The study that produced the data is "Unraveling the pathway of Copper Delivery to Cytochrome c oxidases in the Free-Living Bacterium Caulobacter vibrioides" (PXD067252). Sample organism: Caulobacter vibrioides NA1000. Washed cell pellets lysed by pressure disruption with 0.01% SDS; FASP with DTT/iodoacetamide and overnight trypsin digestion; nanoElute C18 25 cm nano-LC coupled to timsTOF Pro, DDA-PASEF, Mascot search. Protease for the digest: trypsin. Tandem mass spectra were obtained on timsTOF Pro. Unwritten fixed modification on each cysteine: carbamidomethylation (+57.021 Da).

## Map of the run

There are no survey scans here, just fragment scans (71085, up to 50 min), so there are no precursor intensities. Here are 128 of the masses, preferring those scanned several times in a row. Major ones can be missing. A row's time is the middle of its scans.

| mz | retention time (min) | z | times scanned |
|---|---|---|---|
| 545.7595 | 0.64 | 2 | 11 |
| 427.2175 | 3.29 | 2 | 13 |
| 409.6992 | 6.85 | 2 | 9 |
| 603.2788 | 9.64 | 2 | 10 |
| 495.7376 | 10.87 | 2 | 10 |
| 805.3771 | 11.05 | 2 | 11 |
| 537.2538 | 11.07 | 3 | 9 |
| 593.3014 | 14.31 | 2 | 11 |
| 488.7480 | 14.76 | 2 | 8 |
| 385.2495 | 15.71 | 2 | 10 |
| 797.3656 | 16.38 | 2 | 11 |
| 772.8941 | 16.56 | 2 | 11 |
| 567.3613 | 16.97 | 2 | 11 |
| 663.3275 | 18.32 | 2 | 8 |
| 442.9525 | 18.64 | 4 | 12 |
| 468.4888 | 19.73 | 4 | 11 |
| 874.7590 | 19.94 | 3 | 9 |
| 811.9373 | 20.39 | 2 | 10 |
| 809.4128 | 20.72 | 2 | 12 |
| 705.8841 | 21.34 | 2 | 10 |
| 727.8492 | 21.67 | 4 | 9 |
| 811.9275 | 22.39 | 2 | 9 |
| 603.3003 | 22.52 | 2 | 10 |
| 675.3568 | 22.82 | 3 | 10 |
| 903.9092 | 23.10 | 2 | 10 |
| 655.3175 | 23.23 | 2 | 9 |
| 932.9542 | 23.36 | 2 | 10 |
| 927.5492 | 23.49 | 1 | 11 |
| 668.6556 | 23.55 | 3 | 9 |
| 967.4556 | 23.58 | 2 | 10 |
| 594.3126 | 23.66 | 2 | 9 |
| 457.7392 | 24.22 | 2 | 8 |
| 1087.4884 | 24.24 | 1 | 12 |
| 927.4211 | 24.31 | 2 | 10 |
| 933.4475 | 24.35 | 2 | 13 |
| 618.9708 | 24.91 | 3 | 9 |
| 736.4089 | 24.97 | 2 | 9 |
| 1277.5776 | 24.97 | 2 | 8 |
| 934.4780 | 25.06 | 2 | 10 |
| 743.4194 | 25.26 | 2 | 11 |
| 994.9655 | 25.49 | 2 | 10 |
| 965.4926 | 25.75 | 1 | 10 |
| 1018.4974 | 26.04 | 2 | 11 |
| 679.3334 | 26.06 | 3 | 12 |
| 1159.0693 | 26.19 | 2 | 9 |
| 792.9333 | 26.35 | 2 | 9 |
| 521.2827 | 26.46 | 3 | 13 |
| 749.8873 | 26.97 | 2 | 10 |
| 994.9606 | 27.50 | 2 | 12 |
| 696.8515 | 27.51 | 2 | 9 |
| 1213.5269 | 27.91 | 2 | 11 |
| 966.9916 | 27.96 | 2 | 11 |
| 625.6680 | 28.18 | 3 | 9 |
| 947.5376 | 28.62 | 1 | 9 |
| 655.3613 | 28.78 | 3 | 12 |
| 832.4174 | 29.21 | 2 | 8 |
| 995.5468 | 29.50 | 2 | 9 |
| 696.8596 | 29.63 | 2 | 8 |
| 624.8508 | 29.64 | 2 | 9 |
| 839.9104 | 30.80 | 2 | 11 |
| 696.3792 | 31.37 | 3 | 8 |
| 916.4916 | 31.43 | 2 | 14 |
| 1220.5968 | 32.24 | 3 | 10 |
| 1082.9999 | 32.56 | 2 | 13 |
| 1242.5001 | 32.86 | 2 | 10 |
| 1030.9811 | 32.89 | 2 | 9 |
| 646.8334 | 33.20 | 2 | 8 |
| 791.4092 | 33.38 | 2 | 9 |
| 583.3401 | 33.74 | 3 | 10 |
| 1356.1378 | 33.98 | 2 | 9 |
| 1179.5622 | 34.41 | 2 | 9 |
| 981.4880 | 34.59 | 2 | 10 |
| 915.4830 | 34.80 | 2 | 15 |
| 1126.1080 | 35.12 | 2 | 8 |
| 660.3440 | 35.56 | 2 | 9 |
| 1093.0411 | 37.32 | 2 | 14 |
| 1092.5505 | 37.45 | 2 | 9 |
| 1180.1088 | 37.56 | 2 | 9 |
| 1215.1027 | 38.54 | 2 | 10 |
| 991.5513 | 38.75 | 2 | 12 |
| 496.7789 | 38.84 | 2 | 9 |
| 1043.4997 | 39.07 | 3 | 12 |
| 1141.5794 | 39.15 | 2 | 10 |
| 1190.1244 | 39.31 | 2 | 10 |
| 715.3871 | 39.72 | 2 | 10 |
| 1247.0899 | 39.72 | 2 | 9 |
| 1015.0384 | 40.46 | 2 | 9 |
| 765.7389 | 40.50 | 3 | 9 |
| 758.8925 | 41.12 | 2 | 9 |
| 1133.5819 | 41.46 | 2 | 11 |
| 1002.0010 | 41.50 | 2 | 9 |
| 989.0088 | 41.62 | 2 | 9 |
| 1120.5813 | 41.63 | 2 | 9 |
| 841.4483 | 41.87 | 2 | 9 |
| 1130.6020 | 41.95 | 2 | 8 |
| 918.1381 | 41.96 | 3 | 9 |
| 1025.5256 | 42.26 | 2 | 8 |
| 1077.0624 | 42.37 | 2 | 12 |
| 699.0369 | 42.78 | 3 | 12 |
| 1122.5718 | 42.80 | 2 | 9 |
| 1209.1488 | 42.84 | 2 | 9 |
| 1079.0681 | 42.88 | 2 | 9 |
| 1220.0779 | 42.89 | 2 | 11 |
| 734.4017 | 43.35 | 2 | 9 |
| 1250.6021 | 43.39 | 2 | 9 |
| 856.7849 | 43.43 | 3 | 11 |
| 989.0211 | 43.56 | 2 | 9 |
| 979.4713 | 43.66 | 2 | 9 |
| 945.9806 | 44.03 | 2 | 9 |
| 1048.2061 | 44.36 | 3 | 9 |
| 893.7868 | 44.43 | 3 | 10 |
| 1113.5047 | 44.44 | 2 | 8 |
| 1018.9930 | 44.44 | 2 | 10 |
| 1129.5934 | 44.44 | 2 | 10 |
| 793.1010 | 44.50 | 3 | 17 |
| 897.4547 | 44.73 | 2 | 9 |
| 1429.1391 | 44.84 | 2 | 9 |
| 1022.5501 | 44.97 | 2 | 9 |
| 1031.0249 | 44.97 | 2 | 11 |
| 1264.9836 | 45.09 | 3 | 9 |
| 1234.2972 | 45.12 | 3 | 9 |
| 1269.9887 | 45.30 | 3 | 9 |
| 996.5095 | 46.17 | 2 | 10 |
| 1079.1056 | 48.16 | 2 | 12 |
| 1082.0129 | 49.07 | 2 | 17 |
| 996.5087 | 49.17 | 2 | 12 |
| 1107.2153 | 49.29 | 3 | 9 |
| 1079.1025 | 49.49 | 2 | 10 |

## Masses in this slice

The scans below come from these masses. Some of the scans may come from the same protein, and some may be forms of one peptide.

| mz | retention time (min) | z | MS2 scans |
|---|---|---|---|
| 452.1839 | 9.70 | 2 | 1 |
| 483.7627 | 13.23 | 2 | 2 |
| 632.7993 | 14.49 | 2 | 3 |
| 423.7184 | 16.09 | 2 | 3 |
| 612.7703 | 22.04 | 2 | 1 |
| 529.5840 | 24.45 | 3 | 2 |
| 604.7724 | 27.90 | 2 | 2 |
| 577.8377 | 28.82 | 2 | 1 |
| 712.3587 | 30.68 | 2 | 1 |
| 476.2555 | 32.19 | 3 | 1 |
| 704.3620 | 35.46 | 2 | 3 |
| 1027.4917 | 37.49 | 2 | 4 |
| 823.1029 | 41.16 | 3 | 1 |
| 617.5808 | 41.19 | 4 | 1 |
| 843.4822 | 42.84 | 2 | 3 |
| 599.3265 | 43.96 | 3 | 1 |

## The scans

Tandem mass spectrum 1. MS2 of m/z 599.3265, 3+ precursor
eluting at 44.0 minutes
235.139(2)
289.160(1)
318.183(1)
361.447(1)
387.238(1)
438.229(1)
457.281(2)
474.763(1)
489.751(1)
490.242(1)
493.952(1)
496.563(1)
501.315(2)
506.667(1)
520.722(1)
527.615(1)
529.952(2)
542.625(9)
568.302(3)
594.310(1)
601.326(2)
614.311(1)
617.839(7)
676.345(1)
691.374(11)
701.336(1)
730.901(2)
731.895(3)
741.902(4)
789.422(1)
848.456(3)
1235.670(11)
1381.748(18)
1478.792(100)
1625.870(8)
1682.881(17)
First choice: IGFPFVMRPSYVLGGR 99%
Source protein: Carbamoyl phosphate synthase large chain (carB, Q9A4D6)
Peak identities: 1478.792 y13, 1381.748 y12, 1682.881 y15, 691.374 y12^2+, 542.625 y14^3+, 1625.870 y14, 617.839 y11^2+, 568.302 y10^2+, 848.456 y8, 501.315 y5, 730.901 y13-H2O^2+, 289.160 y3, 474.763 b8^2+, 318.183 b3

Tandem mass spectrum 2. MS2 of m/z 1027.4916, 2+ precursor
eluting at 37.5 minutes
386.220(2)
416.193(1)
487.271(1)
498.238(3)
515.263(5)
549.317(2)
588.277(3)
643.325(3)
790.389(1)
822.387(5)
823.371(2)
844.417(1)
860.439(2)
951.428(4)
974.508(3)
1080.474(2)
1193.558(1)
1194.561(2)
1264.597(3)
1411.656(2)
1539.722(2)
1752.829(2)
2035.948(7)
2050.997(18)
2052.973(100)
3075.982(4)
First choice: GLMNVQFAIEEPHSDNPR 99%
Source protein: Carbamoyl phosphate synthase large chain (carB, Q9A4D6)
Peak identities: 822.387 y7, 515.263 b5, 951.428 y8, 1264.597 y11, 588.277 y5, 498.238 b5-NH3, 643.325 b6, 974.508 b9, 1080.474 y9, 1411.656 y12, 1539.722 y13, 386.220 y3, 1752.829 y15, 790.389 b7, 487.271 a5, 416.193 b4, 844.417 b8-NH3, 1193.558 y10

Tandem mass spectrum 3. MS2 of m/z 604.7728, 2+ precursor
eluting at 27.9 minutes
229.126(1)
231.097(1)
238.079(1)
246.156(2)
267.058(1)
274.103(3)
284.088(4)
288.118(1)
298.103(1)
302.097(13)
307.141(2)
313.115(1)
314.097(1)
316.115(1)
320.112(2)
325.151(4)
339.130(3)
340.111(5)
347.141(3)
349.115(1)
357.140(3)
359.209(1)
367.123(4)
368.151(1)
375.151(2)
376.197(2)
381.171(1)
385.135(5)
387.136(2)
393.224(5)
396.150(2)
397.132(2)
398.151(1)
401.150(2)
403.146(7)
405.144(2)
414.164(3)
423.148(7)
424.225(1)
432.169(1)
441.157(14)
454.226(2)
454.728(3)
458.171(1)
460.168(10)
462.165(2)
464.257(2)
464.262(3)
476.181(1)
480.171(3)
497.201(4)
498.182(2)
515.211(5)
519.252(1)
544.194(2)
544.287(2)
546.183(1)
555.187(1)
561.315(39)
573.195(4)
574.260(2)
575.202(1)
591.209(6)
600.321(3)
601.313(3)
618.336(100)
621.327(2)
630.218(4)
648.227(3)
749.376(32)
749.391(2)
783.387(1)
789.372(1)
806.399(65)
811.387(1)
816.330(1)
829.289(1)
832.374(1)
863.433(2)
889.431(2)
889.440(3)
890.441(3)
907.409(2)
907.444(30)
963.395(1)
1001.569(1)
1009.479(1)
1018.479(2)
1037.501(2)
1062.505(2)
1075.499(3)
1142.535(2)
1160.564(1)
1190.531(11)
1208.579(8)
First choice: DGETGMGPAFAR 99%
Source protein: Carbamoyl phosphate synthase large chain (carB, Q9A4D6)
Peak identities: 618.336 y6, 806.399 y8, 561.315 y5, 749.376 y7, 907.444 y9, 302.097 b3, 460.168 b5, 403.146 b4, 591.209 b6, 393.224 y3, 385.135 b4-H2O, 573.195 b6-H2O, 630.218 b7-H2O, 284.088 b3-H2O, 648.227 b7, 1075.499 y11-H2O, 464.262 y4, 347.141 internal TGMG, 274.103 a3, 601.313 y6-NH3, 375.151 a4, 544.287 y5-NH3, 376.197 y3-NH3, 1018.479 y10-H2O, 889.431 y9-H2O, 246.156 y2, 454.226 y9^2+, 231.097 internal ET, 789.372 y8-NH3, 288.118 internal GET, 963.395 b10

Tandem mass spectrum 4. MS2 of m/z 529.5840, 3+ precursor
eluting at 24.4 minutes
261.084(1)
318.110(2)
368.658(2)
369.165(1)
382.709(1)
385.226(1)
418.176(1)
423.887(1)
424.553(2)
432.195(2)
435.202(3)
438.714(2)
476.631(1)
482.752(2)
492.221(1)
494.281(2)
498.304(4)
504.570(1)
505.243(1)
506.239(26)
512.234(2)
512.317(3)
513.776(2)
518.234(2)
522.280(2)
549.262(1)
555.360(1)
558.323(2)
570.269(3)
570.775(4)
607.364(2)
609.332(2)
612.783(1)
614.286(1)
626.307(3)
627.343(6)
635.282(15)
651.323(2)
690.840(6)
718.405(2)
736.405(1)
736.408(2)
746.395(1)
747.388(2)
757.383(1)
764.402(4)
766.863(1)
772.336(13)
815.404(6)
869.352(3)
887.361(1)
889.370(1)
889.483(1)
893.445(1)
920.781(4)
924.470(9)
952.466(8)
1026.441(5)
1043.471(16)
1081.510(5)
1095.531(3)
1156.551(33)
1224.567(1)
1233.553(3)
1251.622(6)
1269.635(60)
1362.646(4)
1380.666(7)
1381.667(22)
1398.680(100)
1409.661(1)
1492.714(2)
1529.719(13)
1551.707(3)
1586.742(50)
First choice: GMEIIRDHEAMER 99%
Source protein: Carbamoyl phosphate synthase large chain (carB, Q9A4D6)
Peak identities: 1398.680 y11, 1269.635 y10, 1586.742 p, 1156.551 y9, 506.239 y4, 1381.667 y11-NH3, 1043.471 y8, 635.282 y5, 772.336 y6, 1529.719 y12, 924.470 a8, 952.466 b8, 1380.666 y11-H2O, 690.840 y11-H2O^2+, 815.404 b7, 1251.622 y10-H2O, 1081.510 b9, 1026.441 y8-NH3, 498.304 internal IIRD, 570.775 y9-NH3^2+ M+1, 435.202 y3, 570.269 y9-NH3^2+, 512.317 internal EIIR, 869.352 y7-H2O, 522.280 internal IRDH, 318.110 b3, 418.176 y3-NH3, 423.887 y10^3+, 887.361 y7

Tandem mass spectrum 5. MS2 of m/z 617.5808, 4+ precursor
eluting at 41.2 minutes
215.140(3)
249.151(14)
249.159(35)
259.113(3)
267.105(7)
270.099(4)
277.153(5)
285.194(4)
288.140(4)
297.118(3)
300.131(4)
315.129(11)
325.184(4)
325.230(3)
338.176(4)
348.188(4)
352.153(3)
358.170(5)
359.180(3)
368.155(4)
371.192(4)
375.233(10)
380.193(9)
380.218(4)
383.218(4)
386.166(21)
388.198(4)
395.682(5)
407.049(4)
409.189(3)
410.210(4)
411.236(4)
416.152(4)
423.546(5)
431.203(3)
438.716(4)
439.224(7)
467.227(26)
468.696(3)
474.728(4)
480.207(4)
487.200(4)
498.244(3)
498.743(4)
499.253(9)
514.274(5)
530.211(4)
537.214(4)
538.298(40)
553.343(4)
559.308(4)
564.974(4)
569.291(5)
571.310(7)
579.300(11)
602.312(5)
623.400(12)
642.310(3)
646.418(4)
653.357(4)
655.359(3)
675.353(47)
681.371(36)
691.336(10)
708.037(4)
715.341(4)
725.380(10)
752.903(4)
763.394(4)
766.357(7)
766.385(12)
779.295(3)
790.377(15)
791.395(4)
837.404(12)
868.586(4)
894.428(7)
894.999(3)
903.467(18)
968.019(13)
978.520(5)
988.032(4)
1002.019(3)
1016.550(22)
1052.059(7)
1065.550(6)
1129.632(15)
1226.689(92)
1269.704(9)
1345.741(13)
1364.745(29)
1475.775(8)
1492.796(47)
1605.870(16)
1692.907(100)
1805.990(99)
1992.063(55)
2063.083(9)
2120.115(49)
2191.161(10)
First choice: YIAGAGEISLEHPILLDHYLSR 99%
Source protein: Carbamoyl phosphate synthase large chain (carB, Q9A4D6)
Peak identities: 1692.907 y14, 1805.990 y15, 1226.689 y10, 1992.063 y17, 2120.115 y19, 1492.796 y12, 675.353 y5, 538.298 y4, 249.159 a2, 467.227 internal SLEH, 1016.550 y8, 903.467 y7, 1605.870 y13, 790.377 y6, 1129.632 y9, 968.019 y16^2+, 1345.741 y11-H2O, 315.129 internal GAGE, 2191.161 y20, 375.233 y3, 2063.083 y18, 380.193 internal LEH, 1475.775 y12-NH3, 1052.059 y19-NH3^2+, 277.153 b2, 338.176 y5^2+, 371.192 internal AGEI, 988.032 y17-NH3^2+, 564.974 y14^3+, 348.188 b3, 894.999 y15-NH3^2+

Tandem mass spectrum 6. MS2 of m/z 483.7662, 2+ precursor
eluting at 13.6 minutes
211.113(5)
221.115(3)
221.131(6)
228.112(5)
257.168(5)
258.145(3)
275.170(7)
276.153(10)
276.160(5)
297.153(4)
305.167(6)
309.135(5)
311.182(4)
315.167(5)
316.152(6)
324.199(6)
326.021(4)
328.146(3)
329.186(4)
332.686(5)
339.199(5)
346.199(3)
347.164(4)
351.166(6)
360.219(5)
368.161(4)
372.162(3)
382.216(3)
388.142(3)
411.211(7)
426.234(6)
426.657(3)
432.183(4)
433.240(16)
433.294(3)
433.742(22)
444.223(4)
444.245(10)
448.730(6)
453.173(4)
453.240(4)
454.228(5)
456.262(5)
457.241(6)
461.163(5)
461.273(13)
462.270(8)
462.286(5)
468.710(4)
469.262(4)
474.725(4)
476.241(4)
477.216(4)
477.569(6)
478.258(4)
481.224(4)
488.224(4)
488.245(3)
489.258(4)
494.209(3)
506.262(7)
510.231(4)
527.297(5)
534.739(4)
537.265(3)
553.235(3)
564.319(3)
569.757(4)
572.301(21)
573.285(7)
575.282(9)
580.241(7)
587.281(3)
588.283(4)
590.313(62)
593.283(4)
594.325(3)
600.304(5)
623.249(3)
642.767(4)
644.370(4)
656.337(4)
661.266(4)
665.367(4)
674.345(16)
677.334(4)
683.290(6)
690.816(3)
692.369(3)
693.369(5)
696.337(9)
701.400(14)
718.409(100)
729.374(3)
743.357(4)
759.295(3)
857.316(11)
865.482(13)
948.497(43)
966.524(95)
First choice: TFKESVQK 99%
Source protein: Carbamoyl phosphate synthase large chain (carB, Q9A4D6)
Peak identities: 718.409 y6, 966.524 p, 590.313 y5, 572.301 y5-H2O, 433.240 y7^2+, 674.345 b6-H2O, 865.482 y7, 461.273 y4, 444.245 y4-NH3, 575.282 b5-H2O, 275.170 y2, 573.285 y5-NH3, 506.262 b4, 316.152 internal ESV, 221.131 a2, 315.167 internal SVQ, 593.283 b5, 297.153 b5^2+, 258.145 y2-NH3, 488.245 b4-H2O, 692.369 b6

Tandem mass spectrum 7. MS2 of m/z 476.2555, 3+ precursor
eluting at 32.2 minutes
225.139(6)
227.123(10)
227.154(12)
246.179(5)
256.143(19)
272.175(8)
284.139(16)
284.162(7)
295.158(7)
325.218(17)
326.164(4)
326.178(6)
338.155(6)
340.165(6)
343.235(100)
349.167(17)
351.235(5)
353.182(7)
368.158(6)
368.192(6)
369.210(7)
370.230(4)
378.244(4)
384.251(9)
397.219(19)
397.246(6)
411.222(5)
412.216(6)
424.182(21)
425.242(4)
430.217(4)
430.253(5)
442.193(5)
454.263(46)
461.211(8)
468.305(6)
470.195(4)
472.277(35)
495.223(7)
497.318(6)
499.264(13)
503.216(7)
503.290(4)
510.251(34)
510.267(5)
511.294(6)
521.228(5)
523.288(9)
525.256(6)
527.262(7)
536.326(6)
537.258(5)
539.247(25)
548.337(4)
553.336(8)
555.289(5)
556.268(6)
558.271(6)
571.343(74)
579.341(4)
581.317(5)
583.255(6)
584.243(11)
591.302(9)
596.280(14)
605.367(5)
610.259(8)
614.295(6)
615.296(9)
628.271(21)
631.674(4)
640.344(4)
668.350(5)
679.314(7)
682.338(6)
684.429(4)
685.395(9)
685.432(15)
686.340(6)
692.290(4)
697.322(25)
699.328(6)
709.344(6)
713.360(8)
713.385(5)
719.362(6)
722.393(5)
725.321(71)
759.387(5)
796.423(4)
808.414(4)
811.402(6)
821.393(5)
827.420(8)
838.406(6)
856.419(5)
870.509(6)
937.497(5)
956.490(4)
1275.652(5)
First choice: ESDKPWIVEPVK 99%
Source protein: Carbamoyl phosphate synthase large chain (carB, Q9A4D6)
Peak identities: 343.235 y3, 571.343 y5, 725.321 b6-H2O, 454.263 y4-H2O, 472.277 y4, 539.247 b5-H2O, 591.302 b10^2+, 553.336 y5-H2O, 527.262 internal DKPW, 870.509 y7, 838.406 b7-H2O, 246.179 y2, 856.419 b7, 442.193 b4-H2O, 548.337 y9^2+, 640.344 y11-H2O^2+, 684.429 y6, 425.242 internal VEPV

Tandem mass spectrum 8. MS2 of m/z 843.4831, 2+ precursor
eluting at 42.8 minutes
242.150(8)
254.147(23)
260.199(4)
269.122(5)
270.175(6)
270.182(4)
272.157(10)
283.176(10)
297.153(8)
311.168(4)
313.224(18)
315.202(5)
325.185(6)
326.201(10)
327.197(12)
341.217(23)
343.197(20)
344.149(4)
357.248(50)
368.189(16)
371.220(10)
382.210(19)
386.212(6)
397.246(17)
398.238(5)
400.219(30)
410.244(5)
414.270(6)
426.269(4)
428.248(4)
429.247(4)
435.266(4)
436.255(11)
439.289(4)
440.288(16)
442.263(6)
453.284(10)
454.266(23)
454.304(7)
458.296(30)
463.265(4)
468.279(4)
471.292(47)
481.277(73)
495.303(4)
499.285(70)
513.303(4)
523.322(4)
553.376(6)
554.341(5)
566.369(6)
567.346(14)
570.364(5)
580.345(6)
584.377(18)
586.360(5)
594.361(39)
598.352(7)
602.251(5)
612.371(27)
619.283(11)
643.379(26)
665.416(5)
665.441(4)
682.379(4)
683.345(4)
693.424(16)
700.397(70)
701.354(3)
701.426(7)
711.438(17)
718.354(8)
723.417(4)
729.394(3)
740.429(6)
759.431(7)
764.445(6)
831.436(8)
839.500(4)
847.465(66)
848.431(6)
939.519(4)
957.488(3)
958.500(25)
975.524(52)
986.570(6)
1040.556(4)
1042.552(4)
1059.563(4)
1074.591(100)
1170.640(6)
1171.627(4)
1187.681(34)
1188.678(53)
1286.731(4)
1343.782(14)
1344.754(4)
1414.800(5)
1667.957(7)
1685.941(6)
First choice: GTLAGVIVQFGGQTPLK 99%
Source protein: Carbamoyl phosphate synthase large chain (carB, Q9A4D6)
Peak identities: 1074.591 y10, 481.277 b6-H2O, 700.397 y7, 499.285 b6, 847.465 y8, 975.524 y9, 357.248 y3, 471.292 a6, 594.361 b7-H2O, 1187.681 y11, 458.296 y4, 400.219 b5, 612.371 b7, 643.379 y6, 958.500 y9-NH3, 341.217 internal IVQ, 254.147 b3-H2O, 343.197 b4, 382.210 b5-H2O, 584.377 a7, 711.438 b8, 693.424 b8-H2O, 440.288 y4-H2O, 1343.782 y13, 272.157 b3, 242.150 internal LAG, 325.185 b4-H2O, 1170.640 y11-NH3, 764.445 y15^2+, 986.570 b10, 315.202 a4, 1414.800 y14, 586.360 y5, 270.182 internal GVI, 682.379 y7-H2O, 839.500 b9, 1286.731 y12, 260.199 y2

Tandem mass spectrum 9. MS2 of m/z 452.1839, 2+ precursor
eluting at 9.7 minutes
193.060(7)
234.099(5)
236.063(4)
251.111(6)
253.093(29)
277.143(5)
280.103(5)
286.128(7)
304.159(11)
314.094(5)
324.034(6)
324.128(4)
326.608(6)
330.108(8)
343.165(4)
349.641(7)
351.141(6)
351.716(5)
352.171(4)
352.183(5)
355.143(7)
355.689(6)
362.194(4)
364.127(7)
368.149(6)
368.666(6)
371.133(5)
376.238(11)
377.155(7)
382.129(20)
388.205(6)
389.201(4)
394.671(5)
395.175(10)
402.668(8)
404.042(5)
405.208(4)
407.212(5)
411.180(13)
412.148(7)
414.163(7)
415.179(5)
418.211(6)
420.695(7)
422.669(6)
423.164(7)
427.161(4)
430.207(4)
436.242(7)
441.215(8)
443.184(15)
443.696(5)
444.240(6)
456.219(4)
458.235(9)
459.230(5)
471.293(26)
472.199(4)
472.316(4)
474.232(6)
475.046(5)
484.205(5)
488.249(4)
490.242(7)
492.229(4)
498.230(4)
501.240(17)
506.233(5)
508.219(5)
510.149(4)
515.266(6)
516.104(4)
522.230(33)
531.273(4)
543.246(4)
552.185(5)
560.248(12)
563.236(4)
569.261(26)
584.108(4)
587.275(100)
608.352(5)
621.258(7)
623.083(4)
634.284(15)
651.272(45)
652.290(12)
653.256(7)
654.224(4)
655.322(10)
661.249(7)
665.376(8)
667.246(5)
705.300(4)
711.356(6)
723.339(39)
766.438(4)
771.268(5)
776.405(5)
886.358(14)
First choice: DHEAM[Oxidation]ER 98%
Source protein: Carbamoyl phosphate synthase large chain (carB, Q9A4D6)
Peak identities: 587.275 y5-CH4SO, 651.272 y5, 522.230 y4, 253.093 b2, 382.129 b3, 443.184 p-H2O^2+, 304.159 y2, 458.235 y4-CH4SO, 364.127 b3-H2O, 394.671 y6^2+

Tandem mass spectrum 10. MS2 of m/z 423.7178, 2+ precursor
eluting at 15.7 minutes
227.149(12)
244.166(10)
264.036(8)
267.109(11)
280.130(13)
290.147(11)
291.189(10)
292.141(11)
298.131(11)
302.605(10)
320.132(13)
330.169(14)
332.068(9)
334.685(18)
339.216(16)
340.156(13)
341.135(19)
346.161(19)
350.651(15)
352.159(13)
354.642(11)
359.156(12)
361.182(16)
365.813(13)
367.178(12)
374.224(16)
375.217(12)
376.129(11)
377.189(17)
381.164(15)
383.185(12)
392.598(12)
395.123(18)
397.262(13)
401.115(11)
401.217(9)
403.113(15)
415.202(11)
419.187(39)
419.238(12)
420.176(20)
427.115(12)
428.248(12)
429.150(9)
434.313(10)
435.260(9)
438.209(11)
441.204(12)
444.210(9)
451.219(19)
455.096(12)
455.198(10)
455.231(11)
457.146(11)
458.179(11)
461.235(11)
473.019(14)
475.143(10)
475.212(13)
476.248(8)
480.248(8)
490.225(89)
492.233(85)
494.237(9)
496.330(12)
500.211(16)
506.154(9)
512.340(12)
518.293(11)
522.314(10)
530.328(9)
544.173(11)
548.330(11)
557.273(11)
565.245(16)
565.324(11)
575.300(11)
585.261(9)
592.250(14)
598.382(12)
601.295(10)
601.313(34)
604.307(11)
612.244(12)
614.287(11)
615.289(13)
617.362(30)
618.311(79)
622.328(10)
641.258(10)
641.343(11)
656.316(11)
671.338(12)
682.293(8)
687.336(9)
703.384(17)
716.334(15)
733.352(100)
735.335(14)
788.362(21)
First choice: IDKAEDR 98%
Source protein: Carbamoyl phosphate synthase large chain (carB, Q9A4D6)
Peak identities: 733.352 y6, 490.225 y4, 618.311 y5, 419.187 y3, 716.334 y6-NH3, 428.248 b4, 367.178 y6^2+, 415.202 p-NH3^2+, 290.147 y2, 601.295 y5-NH3, 444.210 internal DKAE

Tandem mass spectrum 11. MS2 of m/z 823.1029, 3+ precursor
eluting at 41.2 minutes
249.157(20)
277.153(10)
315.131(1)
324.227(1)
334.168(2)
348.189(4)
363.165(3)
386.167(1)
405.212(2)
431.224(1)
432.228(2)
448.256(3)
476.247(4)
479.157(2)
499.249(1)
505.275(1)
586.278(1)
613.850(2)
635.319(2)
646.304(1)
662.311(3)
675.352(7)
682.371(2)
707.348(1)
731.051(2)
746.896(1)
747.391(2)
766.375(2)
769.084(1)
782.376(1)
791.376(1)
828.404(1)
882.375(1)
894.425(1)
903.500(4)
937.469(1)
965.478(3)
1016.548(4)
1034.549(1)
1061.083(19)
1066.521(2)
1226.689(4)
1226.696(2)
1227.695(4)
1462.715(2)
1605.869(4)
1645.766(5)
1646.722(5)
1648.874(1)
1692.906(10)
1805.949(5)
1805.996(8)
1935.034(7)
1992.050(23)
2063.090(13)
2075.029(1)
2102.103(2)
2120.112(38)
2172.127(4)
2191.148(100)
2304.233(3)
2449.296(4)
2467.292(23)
Same neutral mass as scan 5, at another charge and at about the same time. The peaks in common include that scan's y10, y13, y14, y15, y17, y18, y19 and y20.
First choice: YIAGAGEISLEHPILLDHYLSR 99%
Source protein: Carbamoyl phosphate synthase large chain (carB, Q9A4D6)
Peak identities: 2191.148 y20, 2120.112 y19, 1992.050 y17, 2467.292 p, 249.157 a2, 2063.090 y18, 1692.906 y14, 277.153 b2, 1805.996 y15, 675.352 y5, 1935.034 y16, 903.500 y15^2+, 1605.869 y13, 476.247 b5, 1016.548 y8, 1227.695 y10 M+1, 1226.689 y10, 348.189 b3, 448.256 a5, 662.311 b7, 2304.233 y21, 682.371 y11^2+, 731.051 y20^3+, 2102.103 y19-H2O, 613.850 y10^2+, 405.212 b4, 315.131 internal GAGE, 324.227 internal PIL, 2075.029 b19-H2O, 746.896 y12^2+

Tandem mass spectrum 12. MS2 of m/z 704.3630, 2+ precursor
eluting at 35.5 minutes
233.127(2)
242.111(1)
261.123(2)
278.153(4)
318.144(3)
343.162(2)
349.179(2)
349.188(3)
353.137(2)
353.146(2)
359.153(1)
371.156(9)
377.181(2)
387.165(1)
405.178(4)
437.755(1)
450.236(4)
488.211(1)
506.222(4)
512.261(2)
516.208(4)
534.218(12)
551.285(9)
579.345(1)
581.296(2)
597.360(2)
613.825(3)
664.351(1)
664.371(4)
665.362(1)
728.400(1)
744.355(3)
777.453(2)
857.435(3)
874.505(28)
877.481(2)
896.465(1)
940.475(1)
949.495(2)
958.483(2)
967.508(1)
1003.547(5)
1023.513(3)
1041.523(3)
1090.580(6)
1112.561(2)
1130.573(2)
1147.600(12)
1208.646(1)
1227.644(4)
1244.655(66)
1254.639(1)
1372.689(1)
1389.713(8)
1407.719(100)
First choice: YPGSEPLLTTAMK 99%
Source protein: Carbamoyl phosphate synthase large chain (carB, Q9A4D6)
Peak identities: 1407.719 p, 1244.655 y12, 874.505 y8, 534.218 b5, 1147.600 y11, 551.285 y5, 371.156 internal PGSE, 1090.580 y10, 1003.547 y9, 405.178 b4, 664.371 y6, 516.208 b5-H2O, 450.236 y4, 278.153 y2, 506.222 a5, 613.825 y12-H2O^2+, 1041.523 b10-H2O, 349.188 y3, 318.144 b3, 857.435 b8, 744.355 b7, 581.296 internal PGSEPL, 777.453 y7, 1130.573 b11, 261.123 b2, 233.127 a2, 958.483 b9, 377.181 a4, 597.360 internal PLLTTA, 1112.561 b11-H2O, 242.111 internal PGS, 437.755 y8^2+, 940.475 b9-H2O, 387.165 b4-H2O

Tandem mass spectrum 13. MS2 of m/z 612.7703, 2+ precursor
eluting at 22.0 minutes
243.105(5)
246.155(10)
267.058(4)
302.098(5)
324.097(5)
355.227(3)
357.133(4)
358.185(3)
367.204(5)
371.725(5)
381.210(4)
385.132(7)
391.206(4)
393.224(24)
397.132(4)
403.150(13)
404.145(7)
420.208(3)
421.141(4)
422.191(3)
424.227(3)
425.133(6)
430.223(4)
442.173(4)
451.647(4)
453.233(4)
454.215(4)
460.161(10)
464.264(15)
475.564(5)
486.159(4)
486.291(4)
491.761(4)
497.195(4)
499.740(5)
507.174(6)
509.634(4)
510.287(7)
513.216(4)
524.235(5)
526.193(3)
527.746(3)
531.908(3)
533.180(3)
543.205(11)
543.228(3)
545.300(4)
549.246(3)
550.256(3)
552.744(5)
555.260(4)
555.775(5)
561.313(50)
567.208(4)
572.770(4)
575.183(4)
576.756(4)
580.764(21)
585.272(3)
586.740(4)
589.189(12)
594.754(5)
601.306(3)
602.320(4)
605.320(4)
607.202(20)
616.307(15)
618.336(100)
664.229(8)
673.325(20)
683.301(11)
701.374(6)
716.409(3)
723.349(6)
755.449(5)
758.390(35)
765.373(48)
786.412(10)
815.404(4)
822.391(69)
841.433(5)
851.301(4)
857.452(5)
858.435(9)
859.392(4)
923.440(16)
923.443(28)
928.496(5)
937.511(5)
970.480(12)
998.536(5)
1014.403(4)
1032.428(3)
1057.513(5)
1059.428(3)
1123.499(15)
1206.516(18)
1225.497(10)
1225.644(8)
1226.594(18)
Compared with scan 3, this peptide measures about 16.00 Da heavier. The peaks in common include that scan's b3, b4, b5, y2, y3, y4, y5 and y6. Moved by the same mass: scan 3's b6 to 607.202, b7 to 664.229, y7 to 765.373, y8 to 822.391, y9 to 923.440.
First choice: DGETGM[Oxidation]GPAFAR 99%
Source protein: Carbamoyl phosphate synthase large chain (carB, Q9A4D6)
Peak identities: 618.336 y6, 822.391 y8, 561.313 y5, 765.373 y7, 758.390 y8-CH4SO, 393.224 y3, 607.202 b6, 923.440 y9, 464.264 y4, 403.150 b4, 589.189 b6-H2O, 543.205 b6-CH4SO, 246.155 y2, 460.161 b5, 664.229 b7, 385.132 b4-H2O, 701.374 y7-CH4SO, 302.098 b3, 555.260 y11^2+, 601.306 y6-NH3

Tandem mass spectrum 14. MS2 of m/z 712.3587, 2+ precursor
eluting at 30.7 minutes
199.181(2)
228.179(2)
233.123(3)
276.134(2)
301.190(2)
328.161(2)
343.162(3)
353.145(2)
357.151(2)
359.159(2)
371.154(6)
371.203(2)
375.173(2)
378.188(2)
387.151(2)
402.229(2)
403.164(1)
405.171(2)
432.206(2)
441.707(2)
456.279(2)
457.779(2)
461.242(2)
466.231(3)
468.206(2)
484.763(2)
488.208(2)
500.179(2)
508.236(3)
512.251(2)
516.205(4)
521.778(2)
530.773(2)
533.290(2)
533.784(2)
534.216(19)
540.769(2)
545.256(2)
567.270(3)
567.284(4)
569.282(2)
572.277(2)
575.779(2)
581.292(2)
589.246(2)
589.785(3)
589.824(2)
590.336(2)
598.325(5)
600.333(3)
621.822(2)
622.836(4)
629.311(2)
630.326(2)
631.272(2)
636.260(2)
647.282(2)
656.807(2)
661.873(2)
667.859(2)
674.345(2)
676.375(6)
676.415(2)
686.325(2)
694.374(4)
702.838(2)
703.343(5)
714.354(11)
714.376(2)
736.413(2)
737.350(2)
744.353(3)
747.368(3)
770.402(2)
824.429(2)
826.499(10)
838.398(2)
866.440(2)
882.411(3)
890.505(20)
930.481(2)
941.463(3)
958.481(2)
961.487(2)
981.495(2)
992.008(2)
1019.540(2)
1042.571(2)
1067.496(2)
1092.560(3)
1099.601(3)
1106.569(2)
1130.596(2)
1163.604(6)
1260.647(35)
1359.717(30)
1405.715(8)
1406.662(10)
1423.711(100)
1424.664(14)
Relative to scan 12, the neutral mass is about 15.99 Da heavier. The peaks in common include scan 12's b4, b5, b7 and b9. Moved by the same mass: that scan's y4 to 466.231, y5 to 567.284, y8 to 890.505, y9 to 1019.540, y10 to 1106.569.
First choice: YPGSEPLLTTAM[Oxidation]K 99%
Source protein: Carbamoyl phosphate synthase large chain (carB, Q9A4D6)
Peak identities: 1423.711 p, 1260.647 y12, 890.505 y8, 534.216 b5, 826.499 y8-CH4SO, 371.154 internal PGSE, 1163.604 y11, 703.343 p-H2O^2+, 516.205 b5-H2O, 567.284 y5, 744.353 b7, 466.231 y4, 1099.601 y11-CH4SO, 1019.540 y9, 405.171 b4, 1042.571 y10-CH4SO, 958.481 b9, 1106.569 y10, 276.134 y2-H2O, 621.822 y12-H2O^2+, 581.292 internal PGSEPL, 468.206 internal PGSEP, 631.272 b6

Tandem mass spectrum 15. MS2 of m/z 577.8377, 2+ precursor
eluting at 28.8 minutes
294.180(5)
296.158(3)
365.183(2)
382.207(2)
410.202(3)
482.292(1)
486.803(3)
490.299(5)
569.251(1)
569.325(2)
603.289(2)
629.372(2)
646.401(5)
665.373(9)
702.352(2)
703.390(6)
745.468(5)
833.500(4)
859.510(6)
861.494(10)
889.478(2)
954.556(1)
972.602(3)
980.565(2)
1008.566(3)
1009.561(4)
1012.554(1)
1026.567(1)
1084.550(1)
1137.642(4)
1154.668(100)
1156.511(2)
First choice: [Gln->pyro-Glu]-QALNVRPVFK 99%
Source protein: Carbamoyl phosphate synthase large chain (carB, Q9A4D6)
Peak identities: 1154.668 p, 861.494 b8, 665.373 b6, 859.510 y7, 490.299 y4, 294.180 y2, 745.468 y6, 646.401 y5, 833.500 a8, 486.803 y8^2+, 1008.566 b9, 296.158 b3, 972.602 y8, 410.202 b4, 569.325 p-NH3^2+, 980.565 a9, 382.207 a4, 629.372 y5-NH3

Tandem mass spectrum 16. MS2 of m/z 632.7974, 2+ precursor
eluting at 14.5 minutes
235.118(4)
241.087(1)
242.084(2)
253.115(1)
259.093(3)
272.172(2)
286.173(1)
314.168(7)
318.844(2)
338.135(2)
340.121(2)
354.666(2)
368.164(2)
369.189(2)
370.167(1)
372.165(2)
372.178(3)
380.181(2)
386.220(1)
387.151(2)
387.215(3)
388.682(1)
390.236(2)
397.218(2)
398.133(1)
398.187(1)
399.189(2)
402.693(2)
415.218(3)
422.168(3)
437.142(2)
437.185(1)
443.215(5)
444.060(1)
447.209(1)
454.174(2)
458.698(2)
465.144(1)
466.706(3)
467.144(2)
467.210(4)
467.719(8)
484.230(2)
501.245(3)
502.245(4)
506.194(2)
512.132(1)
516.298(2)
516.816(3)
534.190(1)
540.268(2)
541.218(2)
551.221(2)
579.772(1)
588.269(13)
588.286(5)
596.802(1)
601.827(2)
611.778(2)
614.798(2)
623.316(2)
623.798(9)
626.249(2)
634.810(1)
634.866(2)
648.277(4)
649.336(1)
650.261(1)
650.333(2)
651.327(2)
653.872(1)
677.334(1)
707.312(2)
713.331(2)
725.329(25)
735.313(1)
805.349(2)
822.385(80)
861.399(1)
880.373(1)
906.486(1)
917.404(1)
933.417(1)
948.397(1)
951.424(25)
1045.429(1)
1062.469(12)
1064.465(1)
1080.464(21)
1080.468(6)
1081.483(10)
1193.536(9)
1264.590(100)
Against scan 2, the neutral mass is about 789.39 Da lighter. Recurring here: scan 2's y3, y5, y7, y8, y9 and y10.
First choice: AIEEPHSDNPR 99%
Source protein: Carbamoyl phosphate synthase large chain (carB, Q9A4D6)
Peak identities: 1264.590 p, 822.385 y7, 725.329 y6, 951.424 y8, 588.269 y5, 1062.469 y9-H2O, 1193.536 y10, 623.798 p-H2O^2+, 314.168 b3, 1080.468 y9, 443.215 b4, 467.210 y8-H2O^2+, 235.118 internal PH, 648.277 internal PHSDNP, 501.245 y4, 415.218 a4, 372.178 internal IEE, 259.093 internal EE, 805.349 y7-NH3, 272.172 y2, 540.268 b5, 551.221 internal PHSDN, 402.693 y7-H2O^2+, 369.189 y3-NH3, 707.312 y6-H2O, 677.334 b6, 386.220 y3, 286.173 a3, 933.417 y8-H2O

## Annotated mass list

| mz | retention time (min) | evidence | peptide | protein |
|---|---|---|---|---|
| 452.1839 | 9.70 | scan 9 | DHEAM[Oxidation]ER | carB |
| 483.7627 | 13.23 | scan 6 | TFKESVQK | carB |
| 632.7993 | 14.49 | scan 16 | AIEEPHSDNPR | carB |
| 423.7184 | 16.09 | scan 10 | IDKAEDR | carB |
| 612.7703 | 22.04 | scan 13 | DGETGM[Oxidation]GPAFAR | carB |
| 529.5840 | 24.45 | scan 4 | GMEIIRDHEAMER | carB |
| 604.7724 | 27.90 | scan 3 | DGETGMGPAFAR | carB |
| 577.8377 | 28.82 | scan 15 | [Gln->pyro-Glu]-QALNVRPVFK | carB |
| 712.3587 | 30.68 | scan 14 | YPGSEPLLTTAM[Oxidation]K | carB |
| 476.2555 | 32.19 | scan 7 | ESDKPWIVEPVK | carB |
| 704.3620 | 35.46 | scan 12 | YPGSEPLLTTAMK | carB |
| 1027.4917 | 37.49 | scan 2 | GLMNVQFAIEEPHSDNPR | carB |
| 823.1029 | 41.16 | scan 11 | YIAGAGEISLEHPILLDHYLSR | carB |
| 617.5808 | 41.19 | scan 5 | YIAGAGEISLEHPILLDHYLSR | carB |
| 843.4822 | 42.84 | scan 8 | GTLAGVIVQFGGQTPLK | carB |
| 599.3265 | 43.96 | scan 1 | IGFPFVMRPSYVLGGR | carB |

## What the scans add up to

- Scans 1, 2, 3, 4, 5, 6, 7, 8, 9, 10, 11, 12, 13, 14, 15 and 16: 13 peptides of Carbamoyl phosphate synthase large chain (carB, Q9A4D6). These scans cover residues 123-129, 367-379, 390-397, 520-529, 645-661, 720-770, 836-853, 941-952 and 977-988 of its 1099 residues.